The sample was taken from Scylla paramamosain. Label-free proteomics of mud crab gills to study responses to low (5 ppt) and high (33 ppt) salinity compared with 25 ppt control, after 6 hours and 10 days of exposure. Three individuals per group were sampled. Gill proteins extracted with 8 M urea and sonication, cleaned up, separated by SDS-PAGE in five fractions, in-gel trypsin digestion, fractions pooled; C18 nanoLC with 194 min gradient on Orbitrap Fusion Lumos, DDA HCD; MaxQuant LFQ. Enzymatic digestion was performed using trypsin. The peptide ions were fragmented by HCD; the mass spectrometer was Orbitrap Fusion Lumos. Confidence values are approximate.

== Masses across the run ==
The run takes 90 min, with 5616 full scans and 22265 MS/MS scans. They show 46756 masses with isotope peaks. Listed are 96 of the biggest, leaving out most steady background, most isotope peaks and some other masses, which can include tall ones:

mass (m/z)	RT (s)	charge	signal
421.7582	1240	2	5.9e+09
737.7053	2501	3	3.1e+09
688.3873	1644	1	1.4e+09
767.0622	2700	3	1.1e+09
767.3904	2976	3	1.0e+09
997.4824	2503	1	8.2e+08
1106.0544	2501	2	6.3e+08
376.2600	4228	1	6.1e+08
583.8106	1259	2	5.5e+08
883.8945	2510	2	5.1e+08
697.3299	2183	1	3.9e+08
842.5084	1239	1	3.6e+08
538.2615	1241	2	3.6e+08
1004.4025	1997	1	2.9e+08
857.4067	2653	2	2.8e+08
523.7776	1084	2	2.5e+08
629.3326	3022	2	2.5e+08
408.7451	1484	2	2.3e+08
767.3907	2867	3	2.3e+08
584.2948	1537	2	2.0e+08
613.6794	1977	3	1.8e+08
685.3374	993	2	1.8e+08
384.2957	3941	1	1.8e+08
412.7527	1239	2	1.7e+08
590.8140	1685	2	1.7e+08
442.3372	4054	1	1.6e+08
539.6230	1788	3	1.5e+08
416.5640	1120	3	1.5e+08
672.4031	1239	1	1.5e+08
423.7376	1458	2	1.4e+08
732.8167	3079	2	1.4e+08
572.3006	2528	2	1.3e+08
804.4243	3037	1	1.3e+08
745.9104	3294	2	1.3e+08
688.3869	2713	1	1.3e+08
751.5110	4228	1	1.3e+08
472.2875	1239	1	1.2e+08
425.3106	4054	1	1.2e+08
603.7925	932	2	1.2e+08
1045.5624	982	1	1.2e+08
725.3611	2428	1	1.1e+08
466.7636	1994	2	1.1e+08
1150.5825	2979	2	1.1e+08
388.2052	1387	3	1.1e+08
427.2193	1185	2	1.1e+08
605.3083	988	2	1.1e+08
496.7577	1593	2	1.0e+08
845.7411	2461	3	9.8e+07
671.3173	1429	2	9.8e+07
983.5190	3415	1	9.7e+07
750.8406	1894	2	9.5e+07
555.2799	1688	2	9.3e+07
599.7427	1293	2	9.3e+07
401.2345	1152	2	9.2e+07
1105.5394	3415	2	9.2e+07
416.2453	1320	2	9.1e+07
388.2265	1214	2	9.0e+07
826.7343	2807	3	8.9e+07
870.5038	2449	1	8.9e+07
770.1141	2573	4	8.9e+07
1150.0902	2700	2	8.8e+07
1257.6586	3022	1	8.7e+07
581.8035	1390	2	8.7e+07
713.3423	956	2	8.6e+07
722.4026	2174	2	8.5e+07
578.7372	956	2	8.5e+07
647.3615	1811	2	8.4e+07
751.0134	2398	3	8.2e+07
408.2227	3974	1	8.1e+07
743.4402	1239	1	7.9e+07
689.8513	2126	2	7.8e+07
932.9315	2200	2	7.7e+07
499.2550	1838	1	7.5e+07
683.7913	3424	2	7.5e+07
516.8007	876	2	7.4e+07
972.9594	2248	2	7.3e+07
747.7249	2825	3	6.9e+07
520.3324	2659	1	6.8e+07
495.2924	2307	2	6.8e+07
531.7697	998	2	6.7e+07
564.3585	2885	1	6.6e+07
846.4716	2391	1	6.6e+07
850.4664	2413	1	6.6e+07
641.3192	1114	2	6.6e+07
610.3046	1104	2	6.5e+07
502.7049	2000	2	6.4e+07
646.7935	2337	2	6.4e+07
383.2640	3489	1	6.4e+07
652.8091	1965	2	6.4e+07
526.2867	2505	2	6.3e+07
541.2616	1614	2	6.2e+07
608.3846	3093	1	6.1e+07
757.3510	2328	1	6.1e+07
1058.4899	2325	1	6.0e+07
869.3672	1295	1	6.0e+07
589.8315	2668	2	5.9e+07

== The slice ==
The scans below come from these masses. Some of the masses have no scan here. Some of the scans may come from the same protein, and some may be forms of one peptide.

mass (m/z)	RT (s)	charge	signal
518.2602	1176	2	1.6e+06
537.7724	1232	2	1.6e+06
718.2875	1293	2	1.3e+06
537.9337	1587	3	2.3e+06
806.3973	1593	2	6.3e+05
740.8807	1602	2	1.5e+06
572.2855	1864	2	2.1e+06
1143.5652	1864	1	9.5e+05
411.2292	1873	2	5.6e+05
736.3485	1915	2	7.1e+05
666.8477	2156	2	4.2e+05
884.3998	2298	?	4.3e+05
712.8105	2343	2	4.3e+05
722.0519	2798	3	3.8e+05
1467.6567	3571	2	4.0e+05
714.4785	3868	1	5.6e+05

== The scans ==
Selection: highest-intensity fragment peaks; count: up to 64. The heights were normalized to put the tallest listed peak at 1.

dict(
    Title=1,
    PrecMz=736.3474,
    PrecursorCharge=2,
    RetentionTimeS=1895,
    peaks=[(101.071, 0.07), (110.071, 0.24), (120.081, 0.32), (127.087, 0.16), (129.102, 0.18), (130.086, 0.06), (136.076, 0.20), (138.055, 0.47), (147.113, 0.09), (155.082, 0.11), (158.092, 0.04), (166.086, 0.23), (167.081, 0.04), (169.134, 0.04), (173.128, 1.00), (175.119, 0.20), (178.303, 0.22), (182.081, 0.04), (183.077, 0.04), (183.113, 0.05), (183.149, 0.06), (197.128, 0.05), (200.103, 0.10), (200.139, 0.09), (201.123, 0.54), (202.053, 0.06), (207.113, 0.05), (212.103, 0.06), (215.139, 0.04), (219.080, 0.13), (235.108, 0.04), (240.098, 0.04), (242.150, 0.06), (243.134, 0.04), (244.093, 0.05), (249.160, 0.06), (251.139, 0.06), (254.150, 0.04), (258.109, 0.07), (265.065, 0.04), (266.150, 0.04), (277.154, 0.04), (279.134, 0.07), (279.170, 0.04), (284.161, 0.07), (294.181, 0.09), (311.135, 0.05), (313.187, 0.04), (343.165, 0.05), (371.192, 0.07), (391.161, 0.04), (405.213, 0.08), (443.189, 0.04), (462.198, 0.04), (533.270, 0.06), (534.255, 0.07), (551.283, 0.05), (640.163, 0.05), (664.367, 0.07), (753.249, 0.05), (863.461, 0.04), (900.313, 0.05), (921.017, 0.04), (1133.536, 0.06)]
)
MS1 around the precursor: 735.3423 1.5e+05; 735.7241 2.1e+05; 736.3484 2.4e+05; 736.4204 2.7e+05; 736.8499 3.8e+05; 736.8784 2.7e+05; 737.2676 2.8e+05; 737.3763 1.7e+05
Top hit: AM(ox)FDQAQIQEFK
Probability: 0.95
Marked peaks: immonium Q = 101.07, immonium F = 120.08, y1-H2O = 129.10, y1-NH3 = 130.09, y1 = 147.11, b2-CH4SO = 155.08, b2 = 219.08, y2-NH3 = 277.15, y2 = 294.18, y3-H2O = 405.21, y4-H2O = 533.27, y4-NH3 = 534.26, y4 = 551.28, y5 = 664.37, y7 = 863.46

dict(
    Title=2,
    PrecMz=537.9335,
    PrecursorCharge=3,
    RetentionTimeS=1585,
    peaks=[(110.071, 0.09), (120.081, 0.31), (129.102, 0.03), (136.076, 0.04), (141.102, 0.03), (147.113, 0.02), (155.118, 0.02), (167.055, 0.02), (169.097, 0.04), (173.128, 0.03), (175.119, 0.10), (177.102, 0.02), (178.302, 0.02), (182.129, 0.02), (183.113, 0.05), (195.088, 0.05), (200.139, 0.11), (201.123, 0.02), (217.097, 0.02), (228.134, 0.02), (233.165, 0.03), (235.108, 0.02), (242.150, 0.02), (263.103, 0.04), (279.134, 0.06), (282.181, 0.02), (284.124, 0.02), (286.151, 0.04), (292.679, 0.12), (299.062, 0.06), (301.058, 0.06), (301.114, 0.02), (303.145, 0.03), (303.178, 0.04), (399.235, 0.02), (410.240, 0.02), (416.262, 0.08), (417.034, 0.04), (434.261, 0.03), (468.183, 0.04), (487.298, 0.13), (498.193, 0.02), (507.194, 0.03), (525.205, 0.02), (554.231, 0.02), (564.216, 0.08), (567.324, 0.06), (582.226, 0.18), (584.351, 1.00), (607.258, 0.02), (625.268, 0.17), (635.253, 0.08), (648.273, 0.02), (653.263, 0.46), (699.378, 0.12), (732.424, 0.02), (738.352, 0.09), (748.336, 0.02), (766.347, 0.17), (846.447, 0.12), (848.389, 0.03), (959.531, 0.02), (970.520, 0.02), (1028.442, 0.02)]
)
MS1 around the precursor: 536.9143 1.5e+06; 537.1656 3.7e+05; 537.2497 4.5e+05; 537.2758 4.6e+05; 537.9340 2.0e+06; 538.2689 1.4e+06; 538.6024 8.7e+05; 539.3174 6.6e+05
Top hit: HGSGEGGALFDPALQR
Probability: 0.99
Marked peaks: immonium H = 110.07, immonium F = 120.08, internal PA-CO = 141.10, internal PA = 169.10, y1 = 175.12, b2 = 195.09, internal LQ = 242.15, b6^2 = 263.10, internal PAL = 282.18, internal DPA = 284.12, y2-NH3 = 286.15, y5^2 = 292.68, internal GEGG = 301.11, y2 = 303.18, y3-NH3 = 399.24, internal PALQ = 410.24, y3 = 416.26, b5 = 468.18, y4 = 487.30, b6-H2O = 507.19, b6 = 525.21, a7 = 554.23, b7-H2O = 564.22, y5-NH3 = 567.32, b7 = 582.23, y5 = 584.35, a8 = 625.27, b8-H2O = 635.25, b8 = 653.26, y6 = 699.38, a9 = 738.35, b9-H2O = 748.34, b9 = 766.35, y7 = 846.45, y8 = 959.53, b11 = 1028.44

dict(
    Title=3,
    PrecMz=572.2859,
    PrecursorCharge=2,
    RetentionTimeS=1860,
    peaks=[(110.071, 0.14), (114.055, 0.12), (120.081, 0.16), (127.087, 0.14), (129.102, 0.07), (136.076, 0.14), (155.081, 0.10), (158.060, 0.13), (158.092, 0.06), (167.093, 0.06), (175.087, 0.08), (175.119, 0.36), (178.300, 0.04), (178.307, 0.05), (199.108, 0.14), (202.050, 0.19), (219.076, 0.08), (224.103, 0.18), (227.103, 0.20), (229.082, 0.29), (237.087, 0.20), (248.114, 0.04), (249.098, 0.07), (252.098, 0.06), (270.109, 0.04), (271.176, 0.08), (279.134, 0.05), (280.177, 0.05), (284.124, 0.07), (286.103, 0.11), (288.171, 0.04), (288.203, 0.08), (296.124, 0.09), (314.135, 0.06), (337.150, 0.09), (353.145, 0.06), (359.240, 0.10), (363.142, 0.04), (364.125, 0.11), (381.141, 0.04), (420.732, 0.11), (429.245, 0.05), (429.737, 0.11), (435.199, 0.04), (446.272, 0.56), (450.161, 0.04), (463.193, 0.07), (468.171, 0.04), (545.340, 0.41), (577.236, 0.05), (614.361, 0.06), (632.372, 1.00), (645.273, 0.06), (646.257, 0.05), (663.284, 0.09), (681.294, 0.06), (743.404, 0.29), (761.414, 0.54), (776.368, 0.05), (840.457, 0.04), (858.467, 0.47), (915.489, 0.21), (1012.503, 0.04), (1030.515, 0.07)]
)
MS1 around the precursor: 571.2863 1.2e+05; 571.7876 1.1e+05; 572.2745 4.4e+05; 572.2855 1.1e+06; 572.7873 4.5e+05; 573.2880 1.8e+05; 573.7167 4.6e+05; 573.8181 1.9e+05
Top hit: (ac)-ADGPESVSAIR
Probability: 0.99
Marked peaks: b1 = 114.06, internal GP-CO = 127.09, internal GP = 155.08, y1-NH3 = 158.09, y1 = 175.12, internal PE-CO = 199.11, internal PE = 227.10, b2 = 229.08, internal DGP = 270.11, y2-NH3 = 271.18, internal GPE = 284.12, b3 = 286.10, y2 = 288.20, internal PES-H2O = 296.12, internal PES = 314.14, y3 = 359.24, y8-H2O^2 = 420.73, y4-NH3 = 429.25, y8^2 = 429.74, y4 = 446.27, y5 = 545.34, y6-H2O = 614.36, y6 = 632.37, y7-H2O = 743.40, y7 = 761.41, y8-H2O = 840.46, y8 = 858.47, y9 = 915.49, y10-H2O = 1012.50, y10 = 1030.52

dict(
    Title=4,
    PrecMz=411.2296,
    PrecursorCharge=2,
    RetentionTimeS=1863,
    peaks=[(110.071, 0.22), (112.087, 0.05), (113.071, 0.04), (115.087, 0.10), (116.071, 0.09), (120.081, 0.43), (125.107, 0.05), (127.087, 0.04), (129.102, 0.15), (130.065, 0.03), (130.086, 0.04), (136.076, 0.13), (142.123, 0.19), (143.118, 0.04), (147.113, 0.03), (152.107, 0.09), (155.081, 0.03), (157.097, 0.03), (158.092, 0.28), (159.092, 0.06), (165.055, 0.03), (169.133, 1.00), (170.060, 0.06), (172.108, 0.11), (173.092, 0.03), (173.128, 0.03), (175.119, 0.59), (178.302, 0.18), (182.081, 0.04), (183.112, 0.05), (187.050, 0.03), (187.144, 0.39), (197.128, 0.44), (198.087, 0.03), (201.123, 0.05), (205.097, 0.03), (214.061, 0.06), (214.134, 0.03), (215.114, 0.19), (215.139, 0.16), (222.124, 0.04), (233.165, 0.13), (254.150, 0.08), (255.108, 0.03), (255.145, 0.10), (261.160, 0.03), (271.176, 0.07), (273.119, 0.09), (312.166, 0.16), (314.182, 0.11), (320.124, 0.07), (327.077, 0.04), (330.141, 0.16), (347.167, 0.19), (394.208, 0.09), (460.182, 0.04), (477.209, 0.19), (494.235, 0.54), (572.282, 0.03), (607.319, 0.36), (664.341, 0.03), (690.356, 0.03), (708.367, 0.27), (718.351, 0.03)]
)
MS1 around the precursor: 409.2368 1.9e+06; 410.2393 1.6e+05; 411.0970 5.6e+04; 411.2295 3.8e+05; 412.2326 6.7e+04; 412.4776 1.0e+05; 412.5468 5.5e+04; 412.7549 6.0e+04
Top hit: LTLFGDR
Probability: 0.99
Marked peaks: immonium R-NH3 = 112.09, immonium F = 120.08, y1-NH3 = 158.09, y1 = 175.12, a2 = 187.14, b2-H2O = 197.13, internal FG = 205.10, b2 = 215.14, internal LF-CO = 233.17, internal LF = 261.16, y2-NH3 = 273.12, internal FGD = 320.12, y3-NH3 = 330.14, y3 = 347.17, y4-NH3 = 477.21, y4 = 494.24, y5 = 607.32, y6-H2O = 690.36, y6 = 708.37

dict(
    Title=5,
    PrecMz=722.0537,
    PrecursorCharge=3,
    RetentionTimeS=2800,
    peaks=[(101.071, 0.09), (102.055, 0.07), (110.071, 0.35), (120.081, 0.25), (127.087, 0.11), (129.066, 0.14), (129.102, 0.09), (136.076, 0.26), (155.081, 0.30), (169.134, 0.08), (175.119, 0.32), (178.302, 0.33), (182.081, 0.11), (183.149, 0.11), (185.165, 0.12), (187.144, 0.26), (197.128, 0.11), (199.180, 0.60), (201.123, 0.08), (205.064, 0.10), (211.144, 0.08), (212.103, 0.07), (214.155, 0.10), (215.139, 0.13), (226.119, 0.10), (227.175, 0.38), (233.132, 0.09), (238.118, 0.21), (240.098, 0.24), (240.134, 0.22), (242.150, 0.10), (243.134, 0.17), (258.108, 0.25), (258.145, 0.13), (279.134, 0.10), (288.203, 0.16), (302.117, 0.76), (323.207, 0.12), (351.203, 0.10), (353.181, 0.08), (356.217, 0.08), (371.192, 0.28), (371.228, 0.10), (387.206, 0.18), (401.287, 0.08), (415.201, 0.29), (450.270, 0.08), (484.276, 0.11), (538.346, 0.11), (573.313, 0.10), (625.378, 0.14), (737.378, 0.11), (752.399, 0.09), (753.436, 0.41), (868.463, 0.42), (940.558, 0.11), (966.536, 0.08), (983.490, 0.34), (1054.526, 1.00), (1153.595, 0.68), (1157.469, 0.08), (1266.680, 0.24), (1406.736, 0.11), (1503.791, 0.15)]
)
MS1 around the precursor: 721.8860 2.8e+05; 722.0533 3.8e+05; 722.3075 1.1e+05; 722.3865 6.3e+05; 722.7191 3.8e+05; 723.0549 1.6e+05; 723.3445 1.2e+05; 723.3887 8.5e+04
Top hit: ILEQLPGM(ox)IVADDQSHILR
Probability: 0.98
Marked peaks: immonium Q = 101.07, immonium E = 102.06, immonium H = 110.07, internal PG-CO = 127.09, internal PG = 155.08, y1 = 175.12, internal LP-CO = 183.15, a2 = 199.18, internal GM(ox) = 205.06, internal LP = 211.14, internal QL-CO = 214.16, internal LE-CO = 215.14, b2 = 227.18, internal EQ-H2O = 240.10, internal QL = 242.15, internal LE = 243.13, internal EQ = 258.11, y2 = 288.20, internal PGM(ox) = 302.12, internal LEQ-H2O = 353.18, b3 = 356.22, internal LEQ = 371.19, y3 = 401.29, internal LPGM(ox) = 415.20, b4 = 484.28, y4 = 538.35, y5 = 625.38, y6 = 753.44, y7 = 868.46, y8 = 983.49, y9 = 1054.53, y10 = 1153.60, y11 = 1266.68, y13-CH4SO = 1406.74, y14-CH4SO = 1503.79

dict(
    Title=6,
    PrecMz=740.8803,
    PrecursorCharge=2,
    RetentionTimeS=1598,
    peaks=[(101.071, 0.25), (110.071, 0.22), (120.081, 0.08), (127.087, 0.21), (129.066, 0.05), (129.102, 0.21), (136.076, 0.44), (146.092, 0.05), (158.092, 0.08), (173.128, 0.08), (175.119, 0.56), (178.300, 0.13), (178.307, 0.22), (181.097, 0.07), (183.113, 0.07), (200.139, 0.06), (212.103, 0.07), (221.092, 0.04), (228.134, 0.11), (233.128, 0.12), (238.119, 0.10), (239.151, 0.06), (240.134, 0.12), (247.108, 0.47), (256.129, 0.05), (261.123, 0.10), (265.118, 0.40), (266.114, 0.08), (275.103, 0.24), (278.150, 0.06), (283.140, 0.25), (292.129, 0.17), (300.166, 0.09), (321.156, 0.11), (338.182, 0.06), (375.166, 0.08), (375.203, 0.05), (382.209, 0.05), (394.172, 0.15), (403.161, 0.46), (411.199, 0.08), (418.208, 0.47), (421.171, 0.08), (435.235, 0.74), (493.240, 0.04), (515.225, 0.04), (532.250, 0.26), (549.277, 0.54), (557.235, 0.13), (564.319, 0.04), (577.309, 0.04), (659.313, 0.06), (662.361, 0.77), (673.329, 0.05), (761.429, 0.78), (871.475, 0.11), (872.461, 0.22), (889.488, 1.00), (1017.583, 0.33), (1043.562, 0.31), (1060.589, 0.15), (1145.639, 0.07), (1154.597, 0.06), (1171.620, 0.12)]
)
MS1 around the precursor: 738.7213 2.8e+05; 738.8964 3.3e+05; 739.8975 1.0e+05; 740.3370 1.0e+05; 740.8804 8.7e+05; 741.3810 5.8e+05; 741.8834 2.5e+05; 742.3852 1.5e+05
Top hit: EYQK(carb)QVLNPYR
Probability: 0.90
Marked peaks: immonium Q = 101.07, immonium Y = 136.08, y1-NH3 = 158.09, y1 = 175.12, internal QV-CO = 200.14, internal NP = 212.10, internal QV = 228.13, internal PY-CO = 233.13, internal PY = 261.12, a2 = 265.12, b2-H2O = 275.10, internal YQ = 292.13, internal QK(carb) = 300.17, y2-NH3 = 321.16, y2 = 338.18, internal NPY = 375.17, b3-H2O = 403.16, y3-NH3 = 418.21, b3 = 421.17, y3 = 435.24, y4-NH3 = 532.25, y4 = 549.28, y5 = 662.36, y6 = 761.43, y7-NH3 = 872.46, y7 = 889.49, y8-NH3 = 1043.56, y8 = 1060.59, y9-NH3 = 1171.62

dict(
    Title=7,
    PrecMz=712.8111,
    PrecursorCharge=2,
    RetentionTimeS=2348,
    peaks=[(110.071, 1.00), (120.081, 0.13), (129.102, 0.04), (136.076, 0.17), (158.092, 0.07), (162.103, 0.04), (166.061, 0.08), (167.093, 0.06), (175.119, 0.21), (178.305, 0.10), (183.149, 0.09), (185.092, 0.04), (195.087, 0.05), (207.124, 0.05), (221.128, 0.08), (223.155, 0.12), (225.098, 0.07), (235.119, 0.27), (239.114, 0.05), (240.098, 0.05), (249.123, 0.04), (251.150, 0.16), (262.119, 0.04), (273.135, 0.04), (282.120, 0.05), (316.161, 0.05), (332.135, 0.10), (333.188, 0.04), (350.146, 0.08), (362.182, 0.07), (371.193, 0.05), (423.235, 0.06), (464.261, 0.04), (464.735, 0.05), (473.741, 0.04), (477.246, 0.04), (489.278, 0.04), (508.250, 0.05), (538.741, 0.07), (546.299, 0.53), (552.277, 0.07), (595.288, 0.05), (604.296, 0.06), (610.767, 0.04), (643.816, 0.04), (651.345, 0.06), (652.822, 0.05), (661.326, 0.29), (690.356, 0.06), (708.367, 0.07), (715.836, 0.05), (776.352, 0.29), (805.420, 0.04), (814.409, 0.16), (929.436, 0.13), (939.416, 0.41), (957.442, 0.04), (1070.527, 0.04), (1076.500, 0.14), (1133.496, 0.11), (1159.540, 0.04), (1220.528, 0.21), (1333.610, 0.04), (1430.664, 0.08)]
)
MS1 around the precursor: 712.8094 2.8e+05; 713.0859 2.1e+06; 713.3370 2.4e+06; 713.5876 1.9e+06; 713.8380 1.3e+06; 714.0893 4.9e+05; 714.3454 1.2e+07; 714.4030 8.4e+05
Top hit: NSM(ox)FDYVEFTR
Probability: 0.99
Marked peaks: immonium F = 120.08, immonium Y = 136.08, y1-NH3 = 158.09, y1 = 175.12, y3 = 423.24, y4 = 552.28, y5 = 651.35, y6 = 814.41, y7 = 929.44, y8 = 1076.50, y9-CH4SO = 1159.54
Likely interfering peptide: DPHLEQLSHTFNPLSGHYDDGGVSAR, 4+, precursor 713.09. Ions: y3 = 333.19, b3 = 350.15, y5 = 489.28, y6 = 546.30, y7 = 661.33, y8 = 776.35, y9 = 939.42, y11 = 1133.50, y12 = 1220.53, y13 = 1333.61, y14 = 1430.66

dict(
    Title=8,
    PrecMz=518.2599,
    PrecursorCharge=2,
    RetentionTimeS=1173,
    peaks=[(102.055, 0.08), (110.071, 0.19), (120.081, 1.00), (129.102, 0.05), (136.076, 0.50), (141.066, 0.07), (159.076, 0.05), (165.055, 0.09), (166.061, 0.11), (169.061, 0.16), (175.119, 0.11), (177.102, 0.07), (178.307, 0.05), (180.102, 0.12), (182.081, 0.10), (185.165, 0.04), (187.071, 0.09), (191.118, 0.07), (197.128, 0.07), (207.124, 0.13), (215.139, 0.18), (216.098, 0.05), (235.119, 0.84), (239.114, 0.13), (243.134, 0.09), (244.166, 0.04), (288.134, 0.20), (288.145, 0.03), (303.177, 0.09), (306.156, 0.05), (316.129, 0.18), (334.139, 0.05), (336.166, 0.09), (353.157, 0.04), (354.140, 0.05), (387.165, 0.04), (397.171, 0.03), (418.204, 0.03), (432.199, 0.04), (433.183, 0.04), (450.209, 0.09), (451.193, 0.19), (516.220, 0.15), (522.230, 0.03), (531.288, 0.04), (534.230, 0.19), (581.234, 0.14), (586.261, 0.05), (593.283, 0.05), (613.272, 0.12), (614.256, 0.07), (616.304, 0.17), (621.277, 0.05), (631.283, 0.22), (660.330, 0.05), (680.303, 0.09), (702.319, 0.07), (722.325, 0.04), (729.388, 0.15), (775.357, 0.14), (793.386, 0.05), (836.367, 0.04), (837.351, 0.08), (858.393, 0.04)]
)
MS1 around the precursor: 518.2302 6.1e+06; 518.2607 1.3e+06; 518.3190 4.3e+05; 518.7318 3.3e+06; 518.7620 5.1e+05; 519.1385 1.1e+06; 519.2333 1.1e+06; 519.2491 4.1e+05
Top hit: ELLVSM(ox)GDR
Probability: 0.90
Marked peaks: a1 = 102.06, y1 = 175.12, a2 = 215.14, b2 = 243.13, y5 = 581.23, y6-CH4SO = 616.30, y6 = 680.30, y7-CH4SO = 729.39, y7 = 793.39

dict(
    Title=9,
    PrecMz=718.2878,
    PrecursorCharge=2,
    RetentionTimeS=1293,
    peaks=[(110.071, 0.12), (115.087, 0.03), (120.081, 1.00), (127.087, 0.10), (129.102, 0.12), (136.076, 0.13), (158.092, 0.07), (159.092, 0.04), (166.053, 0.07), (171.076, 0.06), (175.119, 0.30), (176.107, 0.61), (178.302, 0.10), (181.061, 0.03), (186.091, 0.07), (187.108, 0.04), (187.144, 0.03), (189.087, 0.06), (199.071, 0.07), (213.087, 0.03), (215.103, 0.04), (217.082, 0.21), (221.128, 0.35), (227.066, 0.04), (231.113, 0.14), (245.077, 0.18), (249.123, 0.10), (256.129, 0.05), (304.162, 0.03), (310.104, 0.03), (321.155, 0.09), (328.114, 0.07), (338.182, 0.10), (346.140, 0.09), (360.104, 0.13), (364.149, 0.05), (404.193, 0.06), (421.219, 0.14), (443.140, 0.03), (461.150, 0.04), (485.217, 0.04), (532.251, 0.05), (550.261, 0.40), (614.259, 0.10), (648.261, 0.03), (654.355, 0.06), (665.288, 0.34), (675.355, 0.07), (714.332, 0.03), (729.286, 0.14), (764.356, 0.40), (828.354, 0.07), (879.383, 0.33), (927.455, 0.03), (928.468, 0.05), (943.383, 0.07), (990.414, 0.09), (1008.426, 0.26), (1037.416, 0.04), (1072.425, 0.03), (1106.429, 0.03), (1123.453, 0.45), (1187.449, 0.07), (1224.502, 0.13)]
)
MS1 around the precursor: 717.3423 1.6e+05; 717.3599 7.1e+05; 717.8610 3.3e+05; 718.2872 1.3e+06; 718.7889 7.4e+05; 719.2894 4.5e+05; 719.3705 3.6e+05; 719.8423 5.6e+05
Top hit: FTDEDVDEM(ox)YR
Probability: 0.99
Marked peaks: immonium F = 120.08, immonium Y = 136.08, y1-NH3 = 158.09, y1 = 175.12, a2 = 221.13, b2-H2O = 231.11, b2 = 249.12, y2-NH3 = 321.16, y2 = 338.18, b3-H2O = 346.14, internal DED = 360.10, b3 = 364.15, y3-CH4SO = 421.22, internal TDED = 461.15, y3 = 485.22, y4-CH4SO = 550.26, y4 = 614.26, y5-CH4SO = 665.29, y5 = 729.29, y6-CH4SO = 764.36, y6 = 828.35, y7-CH4SO = 879.38, y7 = 943.38, y8-CH4SO = 1008.43, y8 = 1072.43, y9-CH4SO = 1123.45, y9 = 1187.45, y10-CH4SO = 1224.50

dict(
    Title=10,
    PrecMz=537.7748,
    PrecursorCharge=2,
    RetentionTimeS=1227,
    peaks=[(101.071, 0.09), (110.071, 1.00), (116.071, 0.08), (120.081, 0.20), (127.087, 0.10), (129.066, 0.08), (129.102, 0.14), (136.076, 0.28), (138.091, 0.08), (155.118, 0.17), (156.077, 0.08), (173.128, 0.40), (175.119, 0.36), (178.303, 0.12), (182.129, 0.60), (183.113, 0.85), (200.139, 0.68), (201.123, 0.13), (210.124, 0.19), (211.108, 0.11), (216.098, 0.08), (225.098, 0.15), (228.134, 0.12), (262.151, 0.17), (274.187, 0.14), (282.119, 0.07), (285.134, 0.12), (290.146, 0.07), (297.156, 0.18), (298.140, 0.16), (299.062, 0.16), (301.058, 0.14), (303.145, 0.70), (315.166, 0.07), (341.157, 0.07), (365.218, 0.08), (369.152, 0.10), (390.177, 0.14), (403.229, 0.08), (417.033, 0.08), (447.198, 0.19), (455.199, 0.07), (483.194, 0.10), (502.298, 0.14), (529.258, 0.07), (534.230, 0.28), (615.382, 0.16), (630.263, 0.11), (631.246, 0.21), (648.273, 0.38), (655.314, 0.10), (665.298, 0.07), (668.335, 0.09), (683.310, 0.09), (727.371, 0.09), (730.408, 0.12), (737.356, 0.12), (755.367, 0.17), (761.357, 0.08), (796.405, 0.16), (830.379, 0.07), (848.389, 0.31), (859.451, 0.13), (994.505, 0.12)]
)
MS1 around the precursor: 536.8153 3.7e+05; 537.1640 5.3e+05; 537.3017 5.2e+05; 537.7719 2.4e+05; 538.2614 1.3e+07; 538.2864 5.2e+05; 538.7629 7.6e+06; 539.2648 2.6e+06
Top hit: TNEDLVEVR
Probability: 0.90
Marked peaks: y1 = 175.12, b2 = 216.10, y2 = 274.19, y3 = 403.23, y4 = 502.30, parent-NH3^2 = 529.26, y5 = 615.38, y6 = 730.41, y7 = 859.45

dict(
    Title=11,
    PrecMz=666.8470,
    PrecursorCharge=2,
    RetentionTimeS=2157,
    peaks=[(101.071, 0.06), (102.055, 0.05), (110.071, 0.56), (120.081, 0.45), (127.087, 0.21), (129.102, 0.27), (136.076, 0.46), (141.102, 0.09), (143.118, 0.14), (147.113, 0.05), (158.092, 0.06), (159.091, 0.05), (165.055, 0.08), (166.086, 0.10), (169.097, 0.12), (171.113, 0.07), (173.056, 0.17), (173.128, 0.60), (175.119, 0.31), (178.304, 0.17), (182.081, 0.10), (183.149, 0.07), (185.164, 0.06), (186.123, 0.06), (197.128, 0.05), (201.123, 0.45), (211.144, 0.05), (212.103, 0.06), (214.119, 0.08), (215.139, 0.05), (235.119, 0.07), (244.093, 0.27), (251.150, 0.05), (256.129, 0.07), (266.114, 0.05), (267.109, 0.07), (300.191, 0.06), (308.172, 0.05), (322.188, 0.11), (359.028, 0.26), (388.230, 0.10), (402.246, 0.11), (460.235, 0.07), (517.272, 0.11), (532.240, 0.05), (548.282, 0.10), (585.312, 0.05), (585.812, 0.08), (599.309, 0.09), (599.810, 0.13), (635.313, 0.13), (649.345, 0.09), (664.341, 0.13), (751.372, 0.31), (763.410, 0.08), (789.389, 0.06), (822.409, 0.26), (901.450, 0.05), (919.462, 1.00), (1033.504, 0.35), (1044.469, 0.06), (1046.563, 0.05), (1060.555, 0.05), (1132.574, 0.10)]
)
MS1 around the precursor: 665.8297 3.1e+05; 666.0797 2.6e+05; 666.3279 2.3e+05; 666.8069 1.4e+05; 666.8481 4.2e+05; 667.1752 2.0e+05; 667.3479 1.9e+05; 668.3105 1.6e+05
Top hit: SLVNPASFENVR
Probability: 0.99
Marked peaks: immonium E = 102.06, immonium F = 120.08, internal PA-CO = 141.10, y1-NH3 = 158.09, internal PA = 169.10, a2 = 173.13, y1 = 175.12, internal VN-CO = 186.12, b2 = 201.12, internal NP = 212.10, internal VN = 214.12, internal EN = 244.09, internal PAS = 256.13, b3 = 300.19, y3 = 388.23, y8^2 = 460.24, y4 = 517.27, internal PASFE = 532.24, y5 = 664.34, y6 = 751.37, y7 = 822.41, y8-H2O = 901.45, y8 = 919.46, y9 = 1033.50, y10 = 1132.57

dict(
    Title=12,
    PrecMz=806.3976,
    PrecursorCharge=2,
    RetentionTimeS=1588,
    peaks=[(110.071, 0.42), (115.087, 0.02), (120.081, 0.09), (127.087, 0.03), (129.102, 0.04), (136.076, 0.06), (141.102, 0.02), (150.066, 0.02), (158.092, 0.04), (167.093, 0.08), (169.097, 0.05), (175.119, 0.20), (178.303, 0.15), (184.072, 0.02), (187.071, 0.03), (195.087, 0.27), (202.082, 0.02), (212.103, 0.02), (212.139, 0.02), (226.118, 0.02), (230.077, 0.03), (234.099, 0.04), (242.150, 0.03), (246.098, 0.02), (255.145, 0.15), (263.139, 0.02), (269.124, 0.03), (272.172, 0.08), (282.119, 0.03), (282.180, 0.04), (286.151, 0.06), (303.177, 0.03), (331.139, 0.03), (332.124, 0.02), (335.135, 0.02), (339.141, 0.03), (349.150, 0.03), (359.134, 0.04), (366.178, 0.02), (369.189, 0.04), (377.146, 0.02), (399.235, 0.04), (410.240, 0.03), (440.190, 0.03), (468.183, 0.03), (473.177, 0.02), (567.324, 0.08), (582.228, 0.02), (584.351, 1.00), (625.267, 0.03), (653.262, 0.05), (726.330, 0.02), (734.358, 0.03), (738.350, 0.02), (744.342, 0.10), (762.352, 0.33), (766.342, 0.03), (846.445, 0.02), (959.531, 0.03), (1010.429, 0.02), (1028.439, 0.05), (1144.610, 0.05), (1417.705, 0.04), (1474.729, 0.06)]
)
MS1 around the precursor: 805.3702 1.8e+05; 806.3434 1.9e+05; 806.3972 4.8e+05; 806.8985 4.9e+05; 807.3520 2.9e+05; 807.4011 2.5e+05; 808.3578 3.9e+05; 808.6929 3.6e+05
Same neutral mass as scan 2, in a different charge state and at about the same time. The peaks in common include scan 2's b8, b9, b11, y1, y2, y5, y7 and y8.
Top hit: HGSGEGGALFDPALQR
Probability: 0.99
Marked peaks: immonium H = 110.07, immonium F = 120.08, internal PA-CO = 141.10, y1-NH3 = 158.09, a2 = 167.09, internal PA = 169.10, y1 = 175.12, internal GSG-H2O = 184.07, internal GE = 187.07, b2 = 195.09, internal GSG = 202.08, internal LQ = 242.15, b3 = 282.12, internal PAL = 282.18, y2-NH3 = 286.15, y2 = 303.18, b4 = 339.14, y3-NH3 = 399.24, internal PALQ = 410.24, a5 = 440.19, b5 = 468.18, y5-NH3 = 567.32, b7 = 582.23, y5 = 584.35, a8 = 625.27, b8 = 653.26, a9 = 738.35, b9 = 766.34, y7 = 846.45, y8 = 959.53, b11-H2O = 1010.43, b11 = 1028.44, y11 = 1144.61, y14 = 1417.71, y15 = 1474.73

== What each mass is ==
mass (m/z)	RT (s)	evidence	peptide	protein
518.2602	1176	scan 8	ELLVSM(ox)GDR	EF-hand domain-containing protein (A0AAW0SQP1)
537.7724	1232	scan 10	TNEDLVEVR	60S acidic ribosomal protein P0 (A0AAW0TK62)
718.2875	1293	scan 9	FTDEDVDEM(ox)YR	EF-hand domain-containing protein (A0AAW0SQP1)
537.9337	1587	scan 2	HGSGEGGALFDPALQR	NADH dehydrogenase [ubiquinone] 1 beta subcomplex subunit 4 (A0AAW0SHH5)
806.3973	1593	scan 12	HGSGEGGALFDPALQR	NADH dehydrogenase [ubiquinone] 1 beta subcomplex subunit 4 (A0AAW0SHH5)
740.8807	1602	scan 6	EYQK(carb)QVLNPYR	NADH dehydrogenase [ubiquinone] 1 beta subcomplex subunit 4 (A0AAW0SHH5)
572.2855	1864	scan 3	(ac)-ADGPESVSAIR	NADH dehydrogenase [ubiquinone] 1 beta subcomplex subunit 4 (A0AAW0SHH5)
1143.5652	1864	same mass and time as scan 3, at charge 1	(ac)-ADGPESVSAIR	NADH dehydrogenase [ubiquinone] 1 beta subcomplex subunit 4 (A0AAW0SHH5)
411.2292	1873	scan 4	LTLFGDR	EF-hand domain-containing protein (A0AAW0SQP1)
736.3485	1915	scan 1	AM(ox)FDQAQIQEFK	EF-hand domain-containing protein (A0AAW0SQP1)
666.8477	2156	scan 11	SLVNPASFENVR	Ras-related protein Rac1 (A0AAW0UHM7)
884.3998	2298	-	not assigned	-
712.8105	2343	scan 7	NSM(ox)FDYVEFTR	EF-hand domain-containing protein (A0AAW0SQP1)
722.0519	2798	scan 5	ILEQLPGM(ox)IVADDQSHILR	Phospholipase B-like (A0AAW0TJR1)
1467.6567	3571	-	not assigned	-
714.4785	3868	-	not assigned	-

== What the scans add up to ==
- Scans 1, 4, 7, 8 and 9: 5 peptides of EF-hand domain-containing protein (O3P69_013998, A0AAW0SQP1). These scans cover residues 24-35, 87-93, 125-144 and 150-160 of its 172 residues.
- Scans 2, 3, 6 and 12: 3 peptides of NADH dehydrogenase [ubiquinone] 1 beta subcomplex subunit 4 (O3P69_009113, A0AAW0SHH5). These scans cover residues 2-12 and 24-50 of its 113 residues.